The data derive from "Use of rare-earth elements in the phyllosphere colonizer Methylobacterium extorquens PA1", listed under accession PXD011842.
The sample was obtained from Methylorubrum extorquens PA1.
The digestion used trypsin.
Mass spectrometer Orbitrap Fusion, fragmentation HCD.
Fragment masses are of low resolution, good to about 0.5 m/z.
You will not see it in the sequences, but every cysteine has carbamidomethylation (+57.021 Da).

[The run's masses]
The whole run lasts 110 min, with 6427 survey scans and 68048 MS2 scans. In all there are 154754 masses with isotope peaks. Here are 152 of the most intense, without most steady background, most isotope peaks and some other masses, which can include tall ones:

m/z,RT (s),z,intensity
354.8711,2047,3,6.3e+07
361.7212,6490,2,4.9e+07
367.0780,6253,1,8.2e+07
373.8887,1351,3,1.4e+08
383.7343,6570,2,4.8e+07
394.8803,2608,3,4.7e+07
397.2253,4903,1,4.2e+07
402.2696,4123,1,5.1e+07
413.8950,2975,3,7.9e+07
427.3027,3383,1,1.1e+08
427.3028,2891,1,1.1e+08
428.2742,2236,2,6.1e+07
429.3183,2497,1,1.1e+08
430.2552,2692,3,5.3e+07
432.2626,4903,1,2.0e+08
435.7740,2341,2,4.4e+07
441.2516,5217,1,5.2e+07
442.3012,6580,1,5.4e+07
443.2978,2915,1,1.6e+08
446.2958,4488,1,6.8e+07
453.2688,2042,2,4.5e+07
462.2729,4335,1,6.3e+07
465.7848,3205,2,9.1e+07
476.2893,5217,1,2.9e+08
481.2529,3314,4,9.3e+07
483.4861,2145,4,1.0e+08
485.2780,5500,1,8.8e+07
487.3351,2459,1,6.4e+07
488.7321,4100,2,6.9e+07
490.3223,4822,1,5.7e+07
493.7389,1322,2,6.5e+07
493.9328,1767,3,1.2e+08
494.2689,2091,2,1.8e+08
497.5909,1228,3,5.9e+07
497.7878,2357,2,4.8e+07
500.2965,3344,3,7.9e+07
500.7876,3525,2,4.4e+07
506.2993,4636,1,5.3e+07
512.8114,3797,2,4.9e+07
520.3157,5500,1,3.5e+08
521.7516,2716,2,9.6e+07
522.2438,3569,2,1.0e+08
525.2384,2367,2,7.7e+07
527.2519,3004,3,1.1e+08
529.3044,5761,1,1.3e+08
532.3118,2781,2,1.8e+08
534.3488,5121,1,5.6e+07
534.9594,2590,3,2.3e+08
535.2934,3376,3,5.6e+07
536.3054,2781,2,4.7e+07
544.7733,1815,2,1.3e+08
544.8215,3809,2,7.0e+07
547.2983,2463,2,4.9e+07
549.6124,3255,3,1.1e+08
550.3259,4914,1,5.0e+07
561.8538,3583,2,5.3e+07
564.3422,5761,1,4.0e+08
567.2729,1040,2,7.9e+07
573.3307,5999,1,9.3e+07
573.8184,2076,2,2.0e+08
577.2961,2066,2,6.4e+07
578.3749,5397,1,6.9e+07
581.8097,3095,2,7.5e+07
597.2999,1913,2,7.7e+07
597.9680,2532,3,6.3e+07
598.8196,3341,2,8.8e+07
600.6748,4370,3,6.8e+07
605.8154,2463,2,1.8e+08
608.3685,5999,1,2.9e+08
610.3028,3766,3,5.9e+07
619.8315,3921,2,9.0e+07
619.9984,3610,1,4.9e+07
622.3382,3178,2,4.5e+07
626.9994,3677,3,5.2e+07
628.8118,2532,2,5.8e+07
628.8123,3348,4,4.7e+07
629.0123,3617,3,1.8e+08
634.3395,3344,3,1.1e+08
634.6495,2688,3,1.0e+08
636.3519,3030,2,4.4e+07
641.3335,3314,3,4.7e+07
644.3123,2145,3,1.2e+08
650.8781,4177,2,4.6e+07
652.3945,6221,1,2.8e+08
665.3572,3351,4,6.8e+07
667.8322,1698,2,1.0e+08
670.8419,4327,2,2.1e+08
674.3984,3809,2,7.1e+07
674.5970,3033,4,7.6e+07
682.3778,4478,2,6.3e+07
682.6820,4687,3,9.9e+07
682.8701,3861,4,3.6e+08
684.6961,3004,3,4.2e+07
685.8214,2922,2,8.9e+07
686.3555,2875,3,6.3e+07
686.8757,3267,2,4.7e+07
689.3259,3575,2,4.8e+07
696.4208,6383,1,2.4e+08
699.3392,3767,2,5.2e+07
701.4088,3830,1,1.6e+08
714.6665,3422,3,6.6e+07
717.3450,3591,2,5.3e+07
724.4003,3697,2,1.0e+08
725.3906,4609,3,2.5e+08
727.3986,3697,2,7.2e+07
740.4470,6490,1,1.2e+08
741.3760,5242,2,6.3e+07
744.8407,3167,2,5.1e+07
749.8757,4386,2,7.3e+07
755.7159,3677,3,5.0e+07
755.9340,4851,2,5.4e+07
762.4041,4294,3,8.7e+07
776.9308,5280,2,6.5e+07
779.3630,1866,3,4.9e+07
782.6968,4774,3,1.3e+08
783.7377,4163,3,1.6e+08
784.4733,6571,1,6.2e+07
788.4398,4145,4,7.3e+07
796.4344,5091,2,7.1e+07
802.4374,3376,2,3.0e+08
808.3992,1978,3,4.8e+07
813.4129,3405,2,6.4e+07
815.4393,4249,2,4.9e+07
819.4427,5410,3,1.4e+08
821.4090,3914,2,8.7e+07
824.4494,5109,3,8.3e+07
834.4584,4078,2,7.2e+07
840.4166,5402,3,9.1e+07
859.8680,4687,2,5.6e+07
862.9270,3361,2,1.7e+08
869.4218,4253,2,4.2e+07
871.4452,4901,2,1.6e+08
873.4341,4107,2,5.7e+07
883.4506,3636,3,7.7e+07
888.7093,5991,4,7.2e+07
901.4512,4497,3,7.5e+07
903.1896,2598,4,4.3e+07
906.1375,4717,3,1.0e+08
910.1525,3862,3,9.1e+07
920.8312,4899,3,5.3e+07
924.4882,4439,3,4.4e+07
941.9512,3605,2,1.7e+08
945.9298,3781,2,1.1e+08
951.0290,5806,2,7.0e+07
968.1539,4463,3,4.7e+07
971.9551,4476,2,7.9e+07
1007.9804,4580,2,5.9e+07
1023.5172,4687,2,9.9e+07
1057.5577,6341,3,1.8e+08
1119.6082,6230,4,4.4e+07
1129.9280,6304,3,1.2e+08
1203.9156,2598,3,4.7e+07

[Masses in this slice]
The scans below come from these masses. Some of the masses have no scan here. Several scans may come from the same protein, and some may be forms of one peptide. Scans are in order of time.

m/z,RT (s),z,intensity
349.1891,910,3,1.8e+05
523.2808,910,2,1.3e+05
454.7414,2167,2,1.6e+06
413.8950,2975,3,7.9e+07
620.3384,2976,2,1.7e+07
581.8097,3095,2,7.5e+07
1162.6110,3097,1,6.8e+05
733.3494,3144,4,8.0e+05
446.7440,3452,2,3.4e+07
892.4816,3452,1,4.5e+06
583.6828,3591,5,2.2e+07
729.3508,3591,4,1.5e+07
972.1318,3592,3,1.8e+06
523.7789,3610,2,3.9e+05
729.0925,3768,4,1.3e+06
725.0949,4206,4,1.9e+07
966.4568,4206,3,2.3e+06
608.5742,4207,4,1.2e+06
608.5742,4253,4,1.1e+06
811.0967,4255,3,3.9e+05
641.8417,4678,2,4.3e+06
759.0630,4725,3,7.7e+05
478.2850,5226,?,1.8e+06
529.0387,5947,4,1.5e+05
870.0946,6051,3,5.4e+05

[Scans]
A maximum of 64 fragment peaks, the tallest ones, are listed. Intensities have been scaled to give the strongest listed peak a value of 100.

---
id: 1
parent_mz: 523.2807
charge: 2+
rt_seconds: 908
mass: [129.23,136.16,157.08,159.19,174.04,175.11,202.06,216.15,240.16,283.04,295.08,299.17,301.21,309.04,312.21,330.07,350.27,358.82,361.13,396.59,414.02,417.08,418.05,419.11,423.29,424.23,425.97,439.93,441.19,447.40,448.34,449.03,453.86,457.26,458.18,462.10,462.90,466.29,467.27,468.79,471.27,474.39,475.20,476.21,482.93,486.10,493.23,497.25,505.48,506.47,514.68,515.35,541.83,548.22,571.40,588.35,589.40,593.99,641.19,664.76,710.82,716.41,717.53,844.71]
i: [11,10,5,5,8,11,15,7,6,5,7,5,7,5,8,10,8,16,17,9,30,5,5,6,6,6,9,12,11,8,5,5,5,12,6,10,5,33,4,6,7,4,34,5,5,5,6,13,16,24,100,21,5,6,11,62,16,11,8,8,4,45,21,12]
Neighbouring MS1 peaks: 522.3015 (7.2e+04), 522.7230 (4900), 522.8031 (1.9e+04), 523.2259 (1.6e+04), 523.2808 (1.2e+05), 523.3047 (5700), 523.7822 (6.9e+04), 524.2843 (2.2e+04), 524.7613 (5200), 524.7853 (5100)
Labelled peaks:
175.11 y1+ +R
361.13 y2+ +W
475.20 y3+ +N
588.35 y4+ +L
716.41 y5+ +K
358.82 y5++
466.29 y7++ +SQ
202.06 b2+ +NS
330.07 b3+ +Q
571.40 b5+ +KL
157.08 y1-H2O+
457.26 y3-H2O+
312.21 b3-H2O+
441.19 b4-NH3+
174.04 a2+
514.68 precursor-H2O++
159.19 immonium W
476.21 y3+ isotope
589.40 y4+ isotope
717.53 y5+ isotope
Putative peptide: NSQKLNWR 99%
Protein: DUF3597 domain-containing protein (KEC54_25235, A0AAX3WFK1, Methylorubrum extorquens)

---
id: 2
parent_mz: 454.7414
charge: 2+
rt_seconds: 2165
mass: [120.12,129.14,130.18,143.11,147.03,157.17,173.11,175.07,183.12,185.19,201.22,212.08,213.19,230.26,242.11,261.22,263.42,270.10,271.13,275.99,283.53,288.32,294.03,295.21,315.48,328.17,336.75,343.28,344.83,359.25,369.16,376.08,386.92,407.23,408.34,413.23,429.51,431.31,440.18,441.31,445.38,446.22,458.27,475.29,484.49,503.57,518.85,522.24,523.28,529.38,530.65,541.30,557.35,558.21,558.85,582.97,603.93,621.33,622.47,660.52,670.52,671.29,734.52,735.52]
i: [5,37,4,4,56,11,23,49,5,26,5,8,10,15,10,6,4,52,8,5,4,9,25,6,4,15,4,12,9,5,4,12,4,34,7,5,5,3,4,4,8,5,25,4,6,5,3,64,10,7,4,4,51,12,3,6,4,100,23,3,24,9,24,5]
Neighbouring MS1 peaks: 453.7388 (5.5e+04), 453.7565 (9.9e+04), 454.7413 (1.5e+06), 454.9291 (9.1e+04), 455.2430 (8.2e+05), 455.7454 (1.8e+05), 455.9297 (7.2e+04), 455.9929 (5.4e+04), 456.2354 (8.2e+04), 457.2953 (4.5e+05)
Labelled peaks:
294.03 y2+ +M[+15.9949]K
407.23 y3+ +L
522.24 y4+ +D
621.33 y5+ +V
734.52 y6+ +I
175.07 b2+ +SS
129.14 y1-H2O+
157.17 b2-H2O+
270.10 b3-H2O+
369.16 b4-H2O+
147.03 a2+ or y1+
408.34 y3+ isotope
523.28 y4+ isotope
622.47 y5+ isotope
735.52 y6+ isotope
Putative peptide: SSIVDLM[+15.9949]K 99%
Protein: DUF3597 domain-containing protein (KEC54_25235, A0AAX3WFK1, Methylorubrum extorquens)

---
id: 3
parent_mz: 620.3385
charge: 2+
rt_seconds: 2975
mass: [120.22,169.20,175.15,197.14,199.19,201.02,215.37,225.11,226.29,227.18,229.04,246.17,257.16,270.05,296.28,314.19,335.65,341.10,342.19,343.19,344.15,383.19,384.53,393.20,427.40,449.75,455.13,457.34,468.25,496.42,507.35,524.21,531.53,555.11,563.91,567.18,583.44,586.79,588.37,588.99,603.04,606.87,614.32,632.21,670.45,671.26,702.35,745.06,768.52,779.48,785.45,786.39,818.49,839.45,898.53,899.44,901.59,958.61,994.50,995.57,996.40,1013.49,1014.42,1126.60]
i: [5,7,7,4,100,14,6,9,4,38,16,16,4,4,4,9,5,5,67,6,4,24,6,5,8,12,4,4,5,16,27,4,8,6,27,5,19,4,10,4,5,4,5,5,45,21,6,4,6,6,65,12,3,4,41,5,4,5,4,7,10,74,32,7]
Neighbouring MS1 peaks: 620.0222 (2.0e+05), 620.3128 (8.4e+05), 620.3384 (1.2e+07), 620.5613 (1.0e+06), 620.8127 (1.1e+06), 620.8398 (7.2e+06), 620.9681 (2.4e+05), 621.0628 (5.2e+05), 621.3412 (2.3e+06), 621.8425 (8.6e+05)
Labelled peaks:
175.15 y1+ +R
246.17 y2+ +A
383.19 y3+ +H
496.42 y4+ +L
583.44 y5+ +S
670.45 y6+ +S
785.45 y7+ +D
393.20 y7++
898.53 y8+ +L
449.75 y8++
1013.49 y9+ +D
507.35 y9++
1126.60 y10+ +L
563.91 y10++
227.18 b2+ +LL
342.19 b3+ +D
994.50 b9+
995.57 y9-H2O+
839.45 b8-H2O+
199.19 a2+
314.19 a3+
427.40 a4+
671.26 y6+ isotope
786.39 y7+ isotope
899.44 y8+ isotope
1014.42 y9+ isotope
Putative peptide: LLDLDSSLHAR 99%
Protein: DUF3597 domain-containing protein (KEC54_25235, A0AAX3WFK1, Methylorubrum extorquens)

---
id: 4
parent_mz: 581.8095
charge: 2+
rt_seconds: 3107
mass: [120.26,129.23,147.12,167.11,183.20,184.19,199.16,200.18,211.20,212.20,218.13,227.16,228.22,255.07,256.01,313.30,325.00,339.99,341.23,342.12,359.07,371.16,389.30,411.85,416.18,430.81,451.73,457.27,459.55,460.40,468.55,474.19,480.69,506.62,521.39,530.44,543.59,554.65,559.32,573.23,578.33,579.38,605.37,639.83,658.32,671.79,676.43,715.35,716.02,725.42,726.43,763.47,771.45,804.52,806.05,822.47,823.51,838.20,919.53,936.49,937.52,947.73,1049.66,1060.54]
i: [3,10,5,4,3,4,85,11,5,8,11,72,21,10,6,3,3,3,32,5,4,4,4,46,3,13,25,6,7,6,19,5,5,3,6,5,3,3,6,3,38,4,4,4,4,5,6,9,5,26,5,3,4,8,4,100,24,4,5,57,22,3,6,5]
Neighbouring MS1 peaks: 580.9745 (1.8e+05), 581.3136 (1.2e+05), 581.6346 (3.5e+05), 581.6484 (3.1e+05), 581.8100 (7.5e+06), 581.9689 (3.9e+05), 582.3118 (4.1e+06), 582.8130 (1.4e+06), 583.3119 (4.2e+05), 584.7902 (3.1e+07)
Labelled peaks:
147.12 y1+ +K
218.13 y2+ +A
521.39 y5+ +SSE
578.33 y6+ +G
725.42 y7+ +F
822.47 y8+ +P
411.85 y8++
936.49 y9+ +N
1049.66 y10+ +L
227.16 b2+ +IL
341.23 b3+ +N
129.23 y1-H2O+
416.18 y4-H2O+
804.52 y8-H2O+
919.53 y9-NH3+
199.16 a2+
313.30 a3+
120.26 immonium F
579.38 y6+ isotope
726.43 y7+ isotope
823.51 y8+ isotope
937.52 y9+ isotope
Putative peptide: ILNPFGSSEAK 99%
Protein: DUF3597 domain-containing protein (KEC54_25235, A0AAX3WFK1, Methylorubrum extorquens)

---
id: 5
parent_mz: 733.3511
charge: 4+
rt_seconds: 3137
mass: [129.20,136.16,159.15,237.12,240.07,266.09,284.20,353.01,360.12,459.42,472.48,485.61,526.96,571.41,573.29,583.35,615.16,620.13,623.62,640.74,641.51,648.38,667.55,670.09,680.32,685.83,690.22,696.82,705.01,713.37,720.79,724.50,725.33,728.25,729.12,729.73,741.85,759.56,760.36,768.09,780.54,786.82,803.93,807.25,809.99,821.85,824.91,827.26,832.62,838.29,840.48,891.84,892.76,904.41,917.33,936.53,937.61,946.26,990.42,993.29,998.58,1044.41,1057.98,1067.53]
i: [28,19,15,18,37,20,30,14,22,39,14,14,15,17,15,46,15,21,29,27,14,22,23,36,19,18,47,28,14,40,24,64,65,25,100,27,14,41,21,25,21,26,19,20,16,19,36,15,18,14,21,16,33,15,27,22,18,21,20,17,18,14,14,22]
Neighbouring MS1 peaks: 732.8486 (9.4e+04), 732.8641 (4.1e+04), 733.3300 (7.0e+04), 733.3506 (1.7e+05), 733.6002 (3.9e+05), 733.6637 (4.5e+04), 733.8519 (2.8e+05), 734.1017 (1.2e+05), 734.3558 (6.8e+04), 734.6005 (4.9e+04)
Labelled peaks:
284.20 y2+ +HK
583.35 y4+ +WL
1044.41 y8+
838.29 y14++
998.58 y17++ +YTG
266.09 y2-H2O+
240.07 b2-NH3+
129.20 y1-H2O+ or b2++
780.54 y13++ or b7-H2O+
917.33 y16++ or b8-H2O+
729.12 precursor-H2O++++
136.16 immonium Y
159.15 immonium W
Putative peptide: QQLADELHYTGDKNDSASM[+15.9949]NIWLHK 90%
Protein: DUF3597 domain-containing protein (KEC54_25235, A0AAX3WFK1, Methylorubrum extorquens)

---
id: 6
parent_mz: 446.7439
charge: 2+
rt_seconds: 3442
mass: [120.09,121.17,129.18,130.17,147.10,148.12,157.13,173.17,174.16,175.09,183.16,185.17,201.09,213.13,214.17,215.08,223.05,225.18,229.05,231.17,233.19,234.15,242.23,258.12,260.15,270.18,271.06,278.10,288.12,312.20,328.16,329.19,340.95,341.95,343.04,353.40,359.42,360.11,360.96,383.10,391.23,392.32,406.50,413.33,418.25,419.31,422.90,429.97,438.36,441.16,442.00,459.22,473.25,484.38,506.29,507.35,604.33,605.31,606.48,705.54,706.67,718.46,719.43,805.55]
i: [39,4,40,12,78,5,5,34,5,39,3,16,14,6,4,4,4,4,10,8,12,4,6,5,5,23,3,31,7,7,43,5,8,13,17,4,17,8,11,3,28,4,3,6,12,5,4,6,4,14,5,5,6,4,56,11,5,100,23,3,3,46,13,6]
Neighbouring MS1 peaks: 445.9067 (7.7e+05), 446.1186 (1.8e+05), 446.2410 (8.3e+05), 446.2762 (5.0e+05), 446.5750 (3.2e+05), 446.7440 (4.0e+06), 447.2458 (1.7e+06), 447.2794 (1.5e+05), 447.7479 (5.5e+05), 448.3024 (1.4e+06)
Compared with scan 2, this peptide measures about 16.00 Da lighter. The peaks in common include that scan's b2+. Shifted by that mass: scan 2's y2+ to 278.10, y3+ to 391.23, y4+ to 506.29, y5+ to 605.31, y6+ to 718.46.
Labelled peaks:
278.10 y2+ +MK
391.23 y3+ +L
506.29 y4+ +D
605.31 y5+ +V
718.46 y6+ +I
805.55 y7+ +S
175.09 b2+ +SS
288.12 b3+ +I
129.18 y1-H2O+
157.13 b2-H2O+
270.18 b3-H2O+
147.10 y1+ or a2+
392.32 y3+ isotope
507.35 y4+ isotope
606.48 y5+ isotope
719.43 y6+ isotope
Putative peptide: SSIVDLMK 99%
Protein: DUF3597 domain-containing protein (KEC54_25235, A0AAX3WFK1, Methylorubrum extorquens)

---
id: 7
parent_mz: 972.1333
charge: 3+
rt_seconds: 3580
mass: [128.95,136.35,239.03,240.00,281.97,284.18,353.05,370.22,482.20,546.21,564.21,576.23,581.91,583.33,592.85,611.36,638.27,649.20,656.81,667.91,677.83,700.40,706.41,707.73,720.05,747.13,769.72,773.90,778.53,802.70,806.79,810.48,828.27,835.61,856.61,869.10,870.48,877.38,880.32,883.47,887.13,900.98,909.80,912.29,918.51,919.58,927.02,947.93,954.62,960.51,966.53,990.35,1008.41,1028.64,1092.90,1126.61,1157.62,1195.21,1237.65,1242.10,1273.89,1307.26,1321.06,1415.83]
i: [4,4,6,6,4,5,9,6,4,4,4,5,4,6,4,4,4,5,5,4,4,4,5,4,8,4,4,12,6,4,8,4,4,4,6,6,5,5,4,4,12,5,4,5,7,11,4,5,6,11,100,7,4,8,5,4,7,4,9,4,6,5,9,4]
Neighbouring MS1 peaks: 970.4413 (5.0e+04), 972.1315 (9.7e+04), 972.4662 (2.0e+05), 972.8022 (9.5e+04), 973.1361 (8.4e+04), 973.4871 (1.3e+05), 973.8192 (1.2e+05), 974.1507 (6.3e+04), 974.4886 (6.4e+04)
Against scan 5, the neutral mass is about 16.00 Da lighter. Recurring here: scan 5's y2+ and y4+. Moved by the same mass: scan 5's y8+ to 1028.64.
Labelled peaks:
284.18 y2+ +HK
583.33 y4+ +WL
810.48 y6+ +NI
1028.64 y8+ +SM
1415.83 y12+
1237.65 y21++
887.13 y23+++ +LA
370.22 b3+ +QQL
239.03 b2-H2O+
353.05 b3-NH3+
918.51 b8-NH3+
1321.06 y23-H2O++ or y23-NH3++
966.53 precursor-H2O+++
Putative peptide: QQLADELHYTGDKNDSASMNIWLHK 90%
Protein: DUF3597 domain-containing protein (KEC54_25235, A0AAX3WFK1, Methylorubrum extorquens)

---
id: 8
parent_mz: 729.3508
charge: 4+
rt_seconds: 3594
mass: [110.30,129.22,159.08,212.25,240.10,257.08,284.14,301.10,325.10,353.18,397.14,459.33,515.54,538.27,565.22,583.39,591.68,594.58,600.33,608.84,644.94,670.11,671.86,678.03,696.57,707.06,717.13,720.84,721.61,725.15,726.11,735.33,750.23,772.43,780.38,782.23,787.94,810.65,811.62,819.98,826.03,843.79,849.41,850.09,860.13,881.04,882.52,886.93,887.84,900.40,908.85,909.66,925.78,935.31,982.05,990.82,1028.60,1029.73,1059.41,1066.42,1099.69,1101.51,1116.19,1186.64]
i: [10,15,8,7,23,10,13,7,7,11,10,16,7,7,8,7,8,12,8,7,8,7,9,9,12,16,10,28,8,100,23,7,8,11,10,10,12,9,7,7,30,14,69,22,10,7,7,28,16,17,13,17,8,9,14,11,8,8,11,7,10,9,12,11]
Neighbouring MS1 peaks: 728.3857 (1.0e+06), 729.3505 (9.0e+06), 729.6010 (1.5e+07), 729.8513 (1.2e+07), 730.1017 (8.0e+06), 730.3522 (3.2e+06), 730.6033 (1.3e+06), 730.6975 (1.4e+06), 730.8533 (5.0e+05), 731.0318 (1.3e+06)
Same neutral mass as scan 7, in a different charge state and at about the same time. Shared peaks include scan 7's y2+, y4+, y6+, y8+ and y23+++.
Labelled peaks:
284.14 y2+ +HK
397.14 y3+ +L
583.39 y4+ +W
810.65 y6+ +NI
1028.60 y8+ +SM
1099.69 y9+ +A
1186.64 y10+ +S
772.43 y13++ +KND
990.82 y17++
1059.41 y18++ +H
849.41 y22+++
886.93 y23+++ +L
257.08 b2+ +QQ
750.23 b13++
565.22 y4-H2O+
240.10 b2-NH3+
353.18 b3-NH3+
538.27 b5-H2O+
780.38 b7-H2O+
129.22 b2++ or y1-H2O+
908.85 y16++ or b16++
725.15 precursor-H2O++++
110.30 immonium H
159.08 immonium W
Putative peptide: QQLADELHYTGDKNDSASMNIWLHK 99%
Protein: DUF3597 domain-containing protein (KEC54_25235, A0AAX3WFK1, Methylorubrum extorquens)

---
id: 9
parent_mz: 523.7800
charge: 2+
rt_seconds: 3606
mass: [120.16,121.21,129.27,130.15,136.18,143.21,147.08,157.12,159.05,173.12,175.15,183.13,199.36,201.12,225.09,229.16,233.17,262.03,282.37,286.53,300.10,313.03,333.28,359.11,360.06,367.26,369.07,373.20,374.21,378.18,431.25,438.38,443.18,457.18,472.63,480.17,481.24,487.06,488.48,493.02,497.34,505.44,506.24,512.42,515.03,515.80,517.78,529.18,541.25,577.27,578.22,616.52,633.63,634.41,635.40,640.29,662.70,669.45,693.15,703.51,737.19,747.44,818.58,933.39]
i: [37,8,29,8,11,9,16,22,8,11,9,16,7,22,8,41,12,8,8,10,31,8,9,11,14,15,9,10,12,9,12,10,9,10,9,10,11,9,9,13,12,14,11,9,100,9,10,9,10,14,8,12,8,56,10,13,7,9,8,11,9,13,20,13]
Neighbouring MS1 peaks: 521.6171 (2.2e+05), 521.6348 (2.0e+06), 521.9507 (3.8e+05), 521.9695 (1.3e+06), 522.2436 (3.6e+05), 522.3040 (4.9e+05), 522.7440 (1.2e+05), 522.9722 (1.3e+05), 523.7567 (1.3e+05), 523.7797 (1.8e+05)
Labelled peaks:
147.08 y1+ +K
262.03 y2+ +D
333.28 y3+ +A
480.17 y4+ +F
577.27 y5+ +P
634.41 y6+ +G
747.44 y7+ +L
374.21 y7++
818.58 y8+ +A
933.39 y9+ +D
229.16 b2+ +LD
300.10 b3+ +A
201.12 a2+
515.03 precursor-H2O++
120.16 immonium F
635.40 y6+ isotope
Putative peptide: LDALGPFADK 99%
Protein: Translation initiation factor 2 (TK0001_5588, A0A2N9AXV3, Methylorubrum extorquens)

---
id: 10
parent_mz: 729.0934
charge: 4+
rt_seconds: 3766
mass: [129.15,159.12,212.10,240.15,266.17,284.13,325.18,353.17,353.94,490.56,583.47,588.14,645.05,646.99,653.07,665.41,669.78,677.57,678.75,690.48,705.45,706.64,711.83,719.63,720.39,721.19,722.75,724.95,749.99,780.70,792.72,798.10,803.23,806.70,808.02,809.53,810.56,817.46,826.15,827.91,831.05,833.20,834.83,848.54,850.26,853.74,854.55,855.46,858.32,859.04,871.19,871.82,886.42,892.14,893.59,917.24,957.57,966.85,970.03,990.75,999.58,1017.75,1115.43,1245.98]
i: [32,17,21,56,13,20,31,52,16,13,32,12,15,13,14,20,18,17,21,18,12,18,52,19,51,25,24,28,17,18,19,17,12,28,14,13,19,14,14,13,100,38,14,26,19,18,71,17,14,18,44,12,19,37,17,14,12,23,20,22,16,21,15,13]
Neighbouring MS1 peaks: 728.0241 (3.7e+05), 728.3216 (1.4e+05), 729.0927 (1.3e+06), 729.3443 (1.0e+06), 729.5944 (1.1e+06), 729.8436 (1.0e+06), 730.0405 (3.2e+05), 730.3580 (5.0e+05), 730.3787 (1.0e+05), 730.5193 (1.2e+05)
Relative to scan 8, this peptide measures about 1.03 Da lighter. Recurring here: that scan's y2+, y4+ and y6+.
Labelled peaks:
284.13 y2+ +HK
583.47 y4+ +WL
810.56 y6+ +NI
957.57 y7+ +M[+15.9949]
1115.43 y9+ +AS
780.70 y13++
917.24 y16++ +TGD
711.83 y18+++ +HY
792.72 y20+++ +EL
1245.98 y21++ +D
831.05 y21+++
854.55 y22+++ +A
892.14 y23+++ +L
240.15 b2+ +[-17.0265]-QQ
353.17 b3+ +L
129.15 y1-H2O+
266.17 y2-H2O+
970.03 b18-H2O++
212.10 a2+
325.18 a3+
724.95 precursor-H2O++++
159.12 immonium W
Putative peptide: [-17.0265]-QQLADELHYTGDKNDSASM[+15.9949]NIWLHK 98%
Protein: DUF3597 domain-containing protein (KEC54_25235, A0AAX3WFK1, Methylorubrum extorquens)

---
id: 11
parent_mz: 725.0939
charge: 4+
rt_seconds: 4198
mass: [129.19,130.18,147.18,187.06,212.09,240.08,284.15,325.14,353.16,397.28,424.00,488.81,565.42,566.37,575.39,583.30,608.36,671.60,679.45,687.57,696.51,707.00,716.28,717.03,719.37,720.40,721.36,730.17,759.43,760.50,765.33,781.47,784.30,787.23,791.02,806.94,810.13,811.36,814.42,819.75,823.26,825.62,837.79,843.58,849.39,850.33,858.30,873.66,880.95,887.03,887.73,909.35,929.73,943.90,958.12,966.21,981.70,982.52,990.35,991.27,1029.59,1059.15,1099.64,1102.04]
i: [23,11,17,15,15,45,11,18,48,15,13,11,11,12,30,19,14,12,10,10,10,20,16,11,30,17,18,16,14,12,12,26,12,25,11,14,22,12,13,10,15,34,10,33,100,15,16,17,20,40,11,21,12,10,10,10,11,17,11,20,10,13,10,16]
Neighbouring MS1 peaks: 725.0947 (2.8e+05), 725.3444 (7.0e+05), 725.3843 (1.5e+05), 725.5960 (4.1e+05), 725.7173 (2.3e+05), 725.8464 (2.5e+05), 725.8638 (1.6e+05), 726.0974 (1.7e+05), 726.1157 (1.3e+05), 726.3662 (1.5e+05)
Compared with scan 10, the neutral mass is about 16.00 Da lighter. The peaks in common include scan 10's b2+, b3+, y2+ and y4+. Shifted by that mass, divided by the ion's charge: scan 10's y9+ to 1099.64, y16++ to 909.35, y20+++ to 787.23, y21+++ to 825.62, y22+++ to 849.39.
Labelled peaks:
147.18 y1+ +K
284.15 y2+ +H
397.28 y3+ +L
583.30 y4+ +W
696.51 y5+ +I
1099.64 y9+
858.30 y15++
909.35 y16++ +T
990.35 y17++ +Y
1059.15 y18++ +H
787.23 y20+++ +EL
825.62 y21+++ +D
849.39 y22+++ +A
887.03 y23+++ +L
240.08 b2+ +[-17.0265]-QQ
353.16 b3+ +L
781.47 b7+
212.09 a2+
325.14 a3+
Putative peptide: [-17.0265]-QQLADELHYTGDKNDSASMNIWLHK 99%
Protein: DUF3597 domain-containing protein (KEC54_25235, A0AAX3WFK1, Methylorubrum extorquens)

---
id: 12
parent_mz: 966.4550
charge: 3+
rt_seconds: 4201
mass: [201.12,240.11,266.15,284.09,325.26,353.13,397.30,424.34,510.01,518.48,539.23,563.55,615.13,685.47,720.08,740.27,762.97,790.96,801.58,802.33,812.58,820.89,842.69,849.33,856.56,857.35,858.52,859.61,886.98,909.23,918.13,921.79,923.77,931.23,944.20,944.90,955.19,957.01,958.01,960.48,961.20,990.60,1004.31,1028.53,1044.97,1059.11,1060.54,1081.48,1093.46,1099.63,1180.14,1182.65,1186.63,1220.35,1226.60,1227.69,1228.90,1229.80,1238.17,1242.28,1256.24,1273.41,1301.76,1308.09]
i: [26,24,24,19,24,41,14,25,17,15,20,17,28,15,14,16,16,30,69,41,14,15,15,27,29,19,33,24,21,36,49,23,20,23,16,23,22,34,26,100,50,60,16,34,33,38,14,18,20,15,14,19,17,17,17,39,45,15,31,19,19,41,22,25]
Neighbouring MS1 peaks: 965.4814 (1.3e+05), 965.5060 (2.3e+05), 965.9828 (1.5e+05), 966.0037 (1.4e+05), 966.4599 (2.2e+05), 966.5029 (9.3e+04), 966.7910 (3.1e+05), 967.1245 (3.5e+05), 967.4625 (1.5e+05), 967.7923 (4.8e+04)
The same neutral mass as scan 11, in a different charge state and at about the same time. The peaks in common include that scan's y2+, y3+, y9+, y15++, y16++, y17++, y18++ and y23+++.
Labelled peaks:
284.09 y2+ +HK
397.30 y3+ +L
1028.53 y8+
1099.63 y9+ +A
1186.63 y10+ +S
1301.76 y11+ +D
858.52 y15++
909.23 y16++ +T
990.60 y17++ +Y
1059.11 y18++ +H
1180.14 y20++ +EL
1273.41 y22++ +AD
886.98 y23+++ +L
240.11 b2+ +[-17.0265]-QQ
353.13 b3+ +L
424.34 b4+ +A
539.23 b5+ +D
1081.48 b9+
1182.65 b10+ +T
856.56 b15++
1308.09 b23++
266.15 y2-H2O+
325.26 a3+
849.33 y22+++ or y15-H2O++
918.13 b24+++ or b8+
960.48 precursor-H2O+++
Putative peptide: [-17.0265]-QQLADELHYTGDKNDSASMNIWLHK 99%
Protein: DUF3597 domain-containing protein (KEC54_25235, A0AAX3WFK1, Methylorubrum extorquens)

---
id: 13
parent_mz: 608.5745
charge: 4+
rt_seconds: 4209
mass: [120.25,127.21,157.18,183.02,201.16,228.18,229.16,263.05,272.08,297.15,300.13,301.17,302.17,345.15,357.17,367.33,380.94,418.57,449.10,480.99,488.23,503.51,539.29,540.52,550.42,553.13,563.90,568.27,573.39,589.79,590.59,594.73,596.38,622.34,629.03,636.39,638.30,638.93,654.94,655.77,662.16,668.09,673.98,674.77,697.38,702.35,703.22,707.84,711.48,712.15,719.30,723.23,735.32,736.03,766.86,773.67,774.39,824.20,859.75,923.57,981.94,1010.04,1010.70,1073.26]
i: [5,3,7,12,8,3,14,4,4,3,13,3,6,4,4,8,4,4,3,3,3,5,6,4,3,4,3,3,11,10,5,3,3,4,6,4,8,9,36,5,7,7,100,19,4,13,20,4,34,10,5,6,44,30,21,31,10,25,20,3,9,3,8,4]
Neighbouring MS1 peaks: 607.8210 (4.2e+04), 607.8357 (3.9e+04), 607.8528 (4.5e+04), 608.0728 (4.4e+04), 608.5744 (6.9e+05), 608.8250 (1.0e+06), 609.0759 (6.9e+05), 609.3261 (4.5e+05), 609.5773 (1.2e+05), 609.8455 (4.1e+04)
Labelled peaks:
589.79 y11++
638.30 y12++ +P
702.35 y14++ +GA
766.86 y15++ +K
824.20 y16++ +D
859.75 y17++ +A
573.39 y17+++
981.94 y19++ +PF
654.94 y19+++
1010.04 y20++ +G
711.48 y21+++ +L
735.32 y22+++ +A
773.67 y23+++ +D
229.16 b2+ +LD
300.13 b3+ +A
201.16 a2+
272.08 a3+
673.98 y13++ or y20+++
120.25 immonium F
Putative peptide: LDALGPFADKGAPTASGLAAEFRR 99%
Protein: Translation initiation factor 2 (TK0001_5588, A0A2N9AXV3, Methylorubrum extorquens)

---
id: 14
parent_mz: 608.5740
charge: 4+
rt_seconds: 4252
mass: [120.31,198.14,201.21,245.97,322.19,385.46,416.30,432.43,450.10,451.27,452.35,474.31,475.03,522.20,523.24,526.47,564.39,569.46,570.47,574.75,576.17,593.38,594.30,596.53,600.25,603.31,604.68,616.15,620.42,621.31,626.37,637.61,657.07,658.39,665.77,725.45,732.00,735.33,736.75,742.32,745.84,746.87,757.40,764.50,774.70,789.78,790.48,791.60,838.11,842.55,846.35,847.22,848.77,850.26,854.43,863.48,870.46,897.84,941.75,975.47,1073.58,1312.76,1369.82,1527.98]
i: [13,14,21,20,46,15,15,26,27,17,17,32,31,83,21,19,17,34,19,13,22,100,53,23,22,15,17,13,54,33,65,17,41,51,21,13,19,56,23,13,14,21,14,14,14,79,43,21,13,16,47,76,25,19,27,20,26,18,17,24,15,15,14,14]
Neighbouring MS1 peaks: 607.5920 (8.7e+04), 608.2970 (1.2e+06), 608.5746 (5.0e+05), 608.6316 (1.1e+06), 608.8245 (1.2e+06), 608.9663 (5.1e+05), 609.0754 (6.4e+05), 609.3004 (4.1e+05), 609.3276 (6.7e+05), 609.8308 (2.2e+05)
Labelled peaks:
322.19 y2+ +FR
522.20 y4+ +AE
593.38 y5+ +A
850.26 y8+ +SGL
745.84 y15++
569.46 b5+
626.37 b6+ +G
870.46 b8+ +PF
1312.76 b13+
657.07 b13++
863.48 b18++
637.61 b20+++ +LA
746.87 b15-H2O++
842.55 a8+
576.17 b18+++ or y5-NH3+
120.31 immonium F
523.24 y4+ isotope
Putative peptide: RLDALGPFADKGAPTASGLAAEFR 99%
Protein: Translation initiation factor 2 (TK0001_5588, A0A2N9AXV3, Methylorubrum extorquens)

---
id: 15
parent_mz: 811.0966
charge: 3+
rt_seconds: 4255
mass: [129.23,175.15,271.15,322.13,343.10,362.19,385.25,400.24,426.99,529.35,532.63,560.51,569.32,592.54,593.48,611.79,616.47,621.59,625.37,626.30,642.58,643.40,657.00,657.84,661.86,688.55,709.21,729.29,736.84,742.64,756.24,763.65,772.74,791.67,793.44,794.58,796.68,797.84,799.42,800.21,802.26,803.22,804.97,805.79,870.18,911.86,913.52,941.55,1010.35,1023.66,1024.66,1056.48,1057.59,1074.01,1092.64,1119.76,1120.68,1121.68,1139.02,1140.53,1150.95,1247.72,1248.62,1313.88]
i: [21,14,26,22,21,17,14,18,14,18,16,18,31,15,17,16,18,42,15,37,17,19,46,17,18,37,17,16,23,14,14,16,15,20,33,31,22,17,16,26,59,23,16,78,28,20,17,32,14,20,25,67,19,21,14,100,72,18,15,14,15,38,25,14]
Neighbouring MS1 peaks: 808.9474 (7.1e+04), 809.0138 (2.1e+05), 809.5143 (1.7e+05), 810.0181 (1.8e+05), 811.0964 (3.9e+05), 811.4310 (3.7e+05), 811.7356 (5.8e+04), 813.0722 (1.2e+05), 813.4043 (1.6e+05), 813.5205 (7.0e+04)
The same neutral mass as scan 14, at another charge and at about the same time. Recurring here: that scan's b5+, b6+, b13++ and y2+.
Labelled peaks:
175.15 y1+ +R
322.13 y2+ +F
1119.76 y11+
560.51 y11++
1247.72 y13+ +GA
688.55 y14++ +K
385.25 b3+ +RLD
569.32 b5+ +AL
626.30 b6+ +G
362.19 b7++ +P
941.55 b9+ +FA
1056.48 b10+ +D
621.59 b12++ +KG
657.00 b13++ +A
756.24 b15++ +PT
791.67 b16++ +A
913.52 a9+
1057.59 b10+ isotope
1120.68 y11+ isotope
1248.62 y13+ isotope
Putative peptide: RLDALGPFADKGAPTASGLAAEFR 99%
Protein: Translation initiation factor 2 (TK0001_5588, A0A2N9AXV3, Methylorubrum extorquens)

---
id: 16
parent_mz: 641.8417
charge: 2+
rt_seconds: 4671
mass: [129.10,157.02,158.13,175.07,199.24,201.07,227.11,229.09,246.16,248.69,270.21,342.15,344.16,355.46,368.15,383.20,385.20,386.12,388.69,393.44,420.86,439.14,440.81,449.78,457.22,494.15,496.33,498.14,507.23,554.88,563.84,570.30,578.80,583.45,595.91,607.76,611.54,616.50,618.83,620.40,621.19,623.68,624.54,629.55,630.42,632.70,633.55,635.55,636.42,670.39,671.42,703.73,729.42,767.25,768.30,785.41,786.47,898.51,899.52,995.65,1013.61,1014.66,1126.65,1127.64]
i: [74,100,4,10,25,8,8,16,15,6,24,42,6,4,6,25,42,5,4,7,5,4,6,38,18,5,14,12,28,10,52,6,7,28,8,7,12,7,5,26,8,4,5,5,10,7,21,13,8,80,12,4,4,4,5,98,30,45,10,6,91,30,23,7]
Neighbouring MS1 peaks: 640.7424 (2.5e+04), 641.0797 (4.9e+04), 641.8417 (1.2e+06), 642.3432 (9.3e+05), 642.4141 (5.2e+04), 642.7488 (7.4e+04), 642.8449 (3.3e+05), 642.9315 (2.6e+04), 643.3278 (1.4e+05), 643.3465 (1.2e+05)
Against scan 3, the neutral mass is about 43.01 Da heavier. Recurring here: scan 3's y7+, y7++, y8+, y8++, y9+, y9++, y10+ and y10++. Moved by the same mass: scan 3's b2+ to 270.21, b3+ to 385.20.
Labelled peaks:
175.07 y1+ +R
246.16 y2+ +A
383.20 y3+ +H
496.33 y4+ +L
583.45 y5+ +S
670.39 y6+ +S
785.41 y7+ +D
393.44 y7++
898.51 y8+ +L
449.78 y8++
1013.61 y9+ +D
507.23 y9++
1126.65 y10+ +L
563.84 y10++
157.02 b1+ +[+43.0058]-L
270.21 b2+ +L
385.20 b3+ +D
229.09 y2-NH3+
768.30 y7-NH3+
440.81 y8-H2O++
995.65 y9-H2O+
129.10 a1+
554.88 b10++ or y10-H2O++
386.12 b3+ isotope
671.42 y6+ isotope
786.47 y7+ isotope
899.52 y8+ isotope
1014.66 y9+ isotope
1127.64 y10+ isotope
Putative peptide: [+43.0058]-LLDLDSSLHAR 85%
Protein: DUF3597 domain-containing protein (KEC54_25235, A0AAX3WFK1, Methylorubrum extorquens)

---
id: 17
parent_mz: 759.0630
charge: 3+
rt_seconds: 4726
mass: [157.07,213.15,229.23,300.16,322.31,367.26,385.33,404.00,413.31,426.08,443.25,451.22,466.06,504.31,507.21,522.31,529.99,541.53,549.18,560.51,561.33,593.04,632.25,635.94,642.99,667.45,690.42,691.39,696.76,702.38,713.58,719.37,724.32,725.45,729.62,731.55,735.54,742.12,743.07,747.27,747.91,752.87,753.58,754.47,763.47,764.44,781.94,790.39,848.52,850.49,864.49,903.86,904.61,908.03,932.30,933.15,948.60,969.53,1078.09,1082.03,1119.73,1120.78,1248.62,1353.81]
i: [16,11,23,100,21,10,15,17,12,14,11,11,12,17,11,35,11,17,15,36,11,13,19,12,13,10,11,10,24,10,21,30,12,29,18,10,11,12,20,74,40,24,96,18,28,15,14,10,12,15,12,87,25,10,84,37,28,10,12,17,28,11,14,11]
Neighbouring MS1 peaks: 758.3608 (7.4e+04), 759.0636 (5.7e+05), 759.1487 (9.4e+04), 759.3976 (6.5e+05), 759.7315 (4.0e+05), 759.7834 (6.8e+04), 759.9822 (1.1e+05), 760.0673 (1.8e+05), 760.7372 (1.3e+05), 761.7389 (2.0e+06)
Against scan 14, the neutral mass is about 156.10 Da lighter. Shared peaks include that scan's y2+, y4+ and y8+. Shifted by that mass: that scan's b5+ to 413.31 (b4+ here).
Labelled peaks:
322.31 y2+ +FR
451.22 y3+ +E
522.31 y4+ +A
763.47 y7+ +GLA
850.49 y8+ +S
1119.73 y11+ +PTA
560.51 y11++
903.86 y18++
932.30 y19++ +G
229.23 b2+ +LD
300.16 b3+ +A
413.31 b4+ +L
713.58 b15++
504.31 y4-H2O+
747.91 b16-H2O++
385.33 a4+
764.44 y7+ isotope
1120.78 y11+ isotope
Putative peptide: LDALGPFADKGAPTASGLAAEFR 99%
Protein: Translation initiation factor 2 (TK0001_5588, A0A2N9AXV3, Methylorubrum extorquens)

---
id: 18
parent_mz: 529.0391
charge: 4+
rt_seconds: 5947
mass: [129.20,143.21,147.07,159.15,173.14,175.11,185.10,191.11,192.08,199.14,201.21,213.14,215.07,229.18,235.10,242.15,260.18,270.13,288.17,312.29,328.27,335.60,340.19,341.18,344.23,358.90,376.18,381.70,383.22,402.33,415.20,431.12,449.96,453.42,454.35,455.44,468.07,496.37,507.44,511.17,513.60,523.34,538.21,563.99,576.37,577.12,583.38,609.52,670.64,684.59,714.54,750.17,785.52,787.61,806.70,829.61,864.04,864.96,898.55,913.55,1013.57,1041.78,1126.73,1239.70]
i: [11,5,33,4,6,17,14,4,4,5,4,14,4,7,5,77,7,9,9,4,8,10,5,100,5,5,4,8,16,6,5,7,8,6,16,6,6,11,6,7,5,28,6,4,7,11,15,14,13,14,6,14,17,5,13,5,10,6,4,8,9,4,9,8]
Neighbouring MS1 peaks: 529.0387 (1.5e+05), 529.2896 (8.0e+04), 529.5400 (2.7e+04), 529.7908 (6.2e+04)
Compared with scan 3, the neutral mass is about 873.46 Da heavier. Shared peaks include scan 3's y5+, y7+, y8+, y8++, y9+, y9++, y10+ and y10++.
Labelled peaks:
383.22 y3+ +HAR
496.37 y4+ +L
583.38 y5+ +S
785.52 y7+ +DS
898.55 y8+ +L
449.96 y8++
1013.57 y9+ +D
507.44 y9++
1126.73 y10+ +L
563.99 y10++
1239.70 y11+ +L
684.59 y12++ +K
750.17 y13++ +M
806.70 y14++ +L
864.04 y15++ +D
913.55 y16++ +V
609.52 y16+++
288.17 b3+ +SSI
229.18 y2-NH3+
270.13 b3-H2O+
147.07 a2+
260.18 a3+
175.11 b2+ or y1+
Putative peptide: SSIVDLMKLLDLDSSLHAR 99%
Protein: DUF3597 domain-containing protein (KEC54_25235, A0AAX3WFK1, Methylorubrum extorquens)

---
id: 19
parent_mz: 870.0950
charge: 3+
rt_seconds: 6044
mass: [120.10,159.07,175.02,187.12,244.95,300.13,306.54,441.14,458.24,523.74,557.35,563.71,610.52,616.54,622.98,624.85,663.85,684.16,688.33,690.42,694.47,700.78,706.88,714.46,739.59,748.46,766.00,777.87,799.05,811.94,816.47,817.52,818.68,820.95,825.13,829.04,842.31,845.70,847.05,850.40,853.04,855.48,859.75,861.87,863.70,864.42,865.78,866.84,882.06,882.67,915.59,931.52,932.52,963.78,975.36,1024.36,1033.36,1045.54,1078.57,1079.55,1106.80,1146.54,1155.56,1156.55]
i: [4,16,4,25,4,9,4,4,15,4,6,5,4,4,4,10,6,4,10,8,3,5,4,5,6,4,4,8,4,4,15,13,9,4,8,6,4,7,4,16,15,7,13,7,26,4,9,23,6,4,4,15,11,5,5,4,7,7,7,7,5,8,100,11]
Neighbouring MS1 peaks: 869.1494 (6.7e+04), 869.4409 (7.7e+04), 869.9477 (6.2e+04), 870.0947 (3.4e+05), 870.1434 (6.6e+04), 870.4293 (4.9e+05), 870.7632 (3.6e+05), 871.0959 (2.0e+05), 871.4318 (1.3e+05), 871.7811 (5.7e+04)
Labelled peaks:
458.24 y3+ +PWR
557.35 y4+ +V
688.33 y5+ +M
816.47 y7+ +GA
931.52 y8+ +D
1078.57 y9+ +F
187.12 b2+ +SV
300.13 b3+ +I
616.54 b11++
766.00 b13++ +IW
663.85 b12-H2O++
1045.54 a9+
120.10 immonium F
159.07 immonium W
932.52 y8+ isotope
Putative peptide: SVIPFDEREGTIWFDGAMVPWR 99%
Protein: Branched-chain-amino-acid aminotransferase (ilvE, A0A1P8QTZ3, Methylorubrum extorquens)

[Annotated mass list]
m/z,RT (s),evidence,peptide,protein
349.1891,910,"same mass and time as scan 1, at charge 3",NSQKLNWR,DUF3597 domain-containing protein (A0AAX3WFK1)
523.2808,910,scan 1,NSQKLNWR,DUF3597 domain-containing protein (A0AAX3WFK1)
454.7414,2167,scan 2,SSIVDLM[+15.9949]K,DUF3597 domain-containing protein (A0AAX3WFK1)
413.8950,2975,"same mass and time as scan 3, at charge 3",LLDLDSSLHAR,DUF3597 domain-containing protein (A0AAX3WFK1)
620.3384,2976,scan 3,LLDLDSSLHAR,DUF3597 domain-containing protein (A0AAX3WFK1)
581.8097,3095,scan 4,ILNPFGSSEAK,DUF3597 domain-containing protein (A0AAX3WFK1)
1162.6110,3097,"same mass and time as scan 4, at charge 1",ILNPFGSSEAK,DUF3597 domain-containing protein (A0AAX3WFK1)
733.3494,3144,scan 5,QQLADELHYTGDKNDSASM[+15.9949]NIWLHK,DUF3597 domain-containing protein (A0AAX3WFK1)
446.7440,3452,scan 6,SSIVDLMK,DUF3597 domain-containing protein (A0AAX3WFK1)
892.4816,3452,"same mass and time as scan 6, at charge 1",SSIVDLMK,DUF3597 domain-containing protein (A0AAX3WFK1)
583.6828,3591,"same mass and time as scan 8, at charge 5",QQLADELHYTGDKNDSASMNIWLHK,DUF3597 domain-containing protein (A0AAX3WFK1)
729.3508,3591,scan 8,QQLADELHYTGDKNDSASMNIWLHK,DUF3597 domain-containing protein (A0AAX3WFK1)
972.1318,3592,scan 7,QQLADELHYTGDKNDSASMNIWLHK,DUF3597 domain-containing protein (A0AAX3WFK1)
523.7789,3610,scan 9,LDALGPFADK,Translation initiation factor 2 (A0A2N9AXV3)
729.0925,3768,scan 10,[-17.0265]-QQLADELHYTGDKNDSASM[+15.9949]NIWLHK,DUF3597 domain-containing protein (A0AAX3WFK1)
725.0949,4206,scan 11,[-17.0265]-QQLADELHYTGDKNDSASMNIWLHK,DUF3597 domain-containing protein (A0AAX3WFK1)
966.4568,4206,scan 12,[-17.0265]-QQLADELHYTGDKNDSASMNIWLHK,DUF3597 domain-containing protein (A0AAX3WFK1)
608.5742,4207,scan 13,LDALGPFADKGAPTASGLAAEFRR,Translation initiation factor 2 (A0A2N9AXV3)
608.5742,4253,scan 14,RLDALGPFADKGAPTASGLAAEFR,Translation initiation factor 2 (A0A2N9AXV3)
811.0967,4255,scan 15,RLDALGPFADKGAPTASGLAAEFR,Translation initiation factor 2 (A0A2N9AXV3)
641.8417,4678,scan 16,[+43.0058]-LLDLDSSLHAR,DUF3597 domain-containing protein (A0AAX3WFK1)
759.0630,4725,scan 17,LDALGPFADKGAPTASGLAAEFR,Translation initiation factor 2 (A0A2N9AXV3)
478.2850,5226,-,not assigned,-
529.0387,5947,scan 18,SSIVDLMKLLDLDSSLHAR,DUF3597 domain-containing protein (A0AAX3WFK1)
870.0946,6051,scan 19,SVIPFDEREGTIWFDGAMVPWR,ilvE

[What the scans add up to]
- Scans 1, 2, 3, 4, 5, 6, 7, 8, 10, 11, 12, 16 and 18: 6 peptides of DUF3597 domain-containing protein (KEC54_25235, A0AAX3WFK1, Methylorubrum extorquens). These scans cover residues 11-21 and 72-123 of its 142 residues.
- Scans 9, 13, 14, 15 and 17: 4 peptides of Translation initiation factor 2 (TK0001_5588, A0A2N9AXV3, Methylorubrum extorquens). These scans cover residues 619-643 of its 763 residues.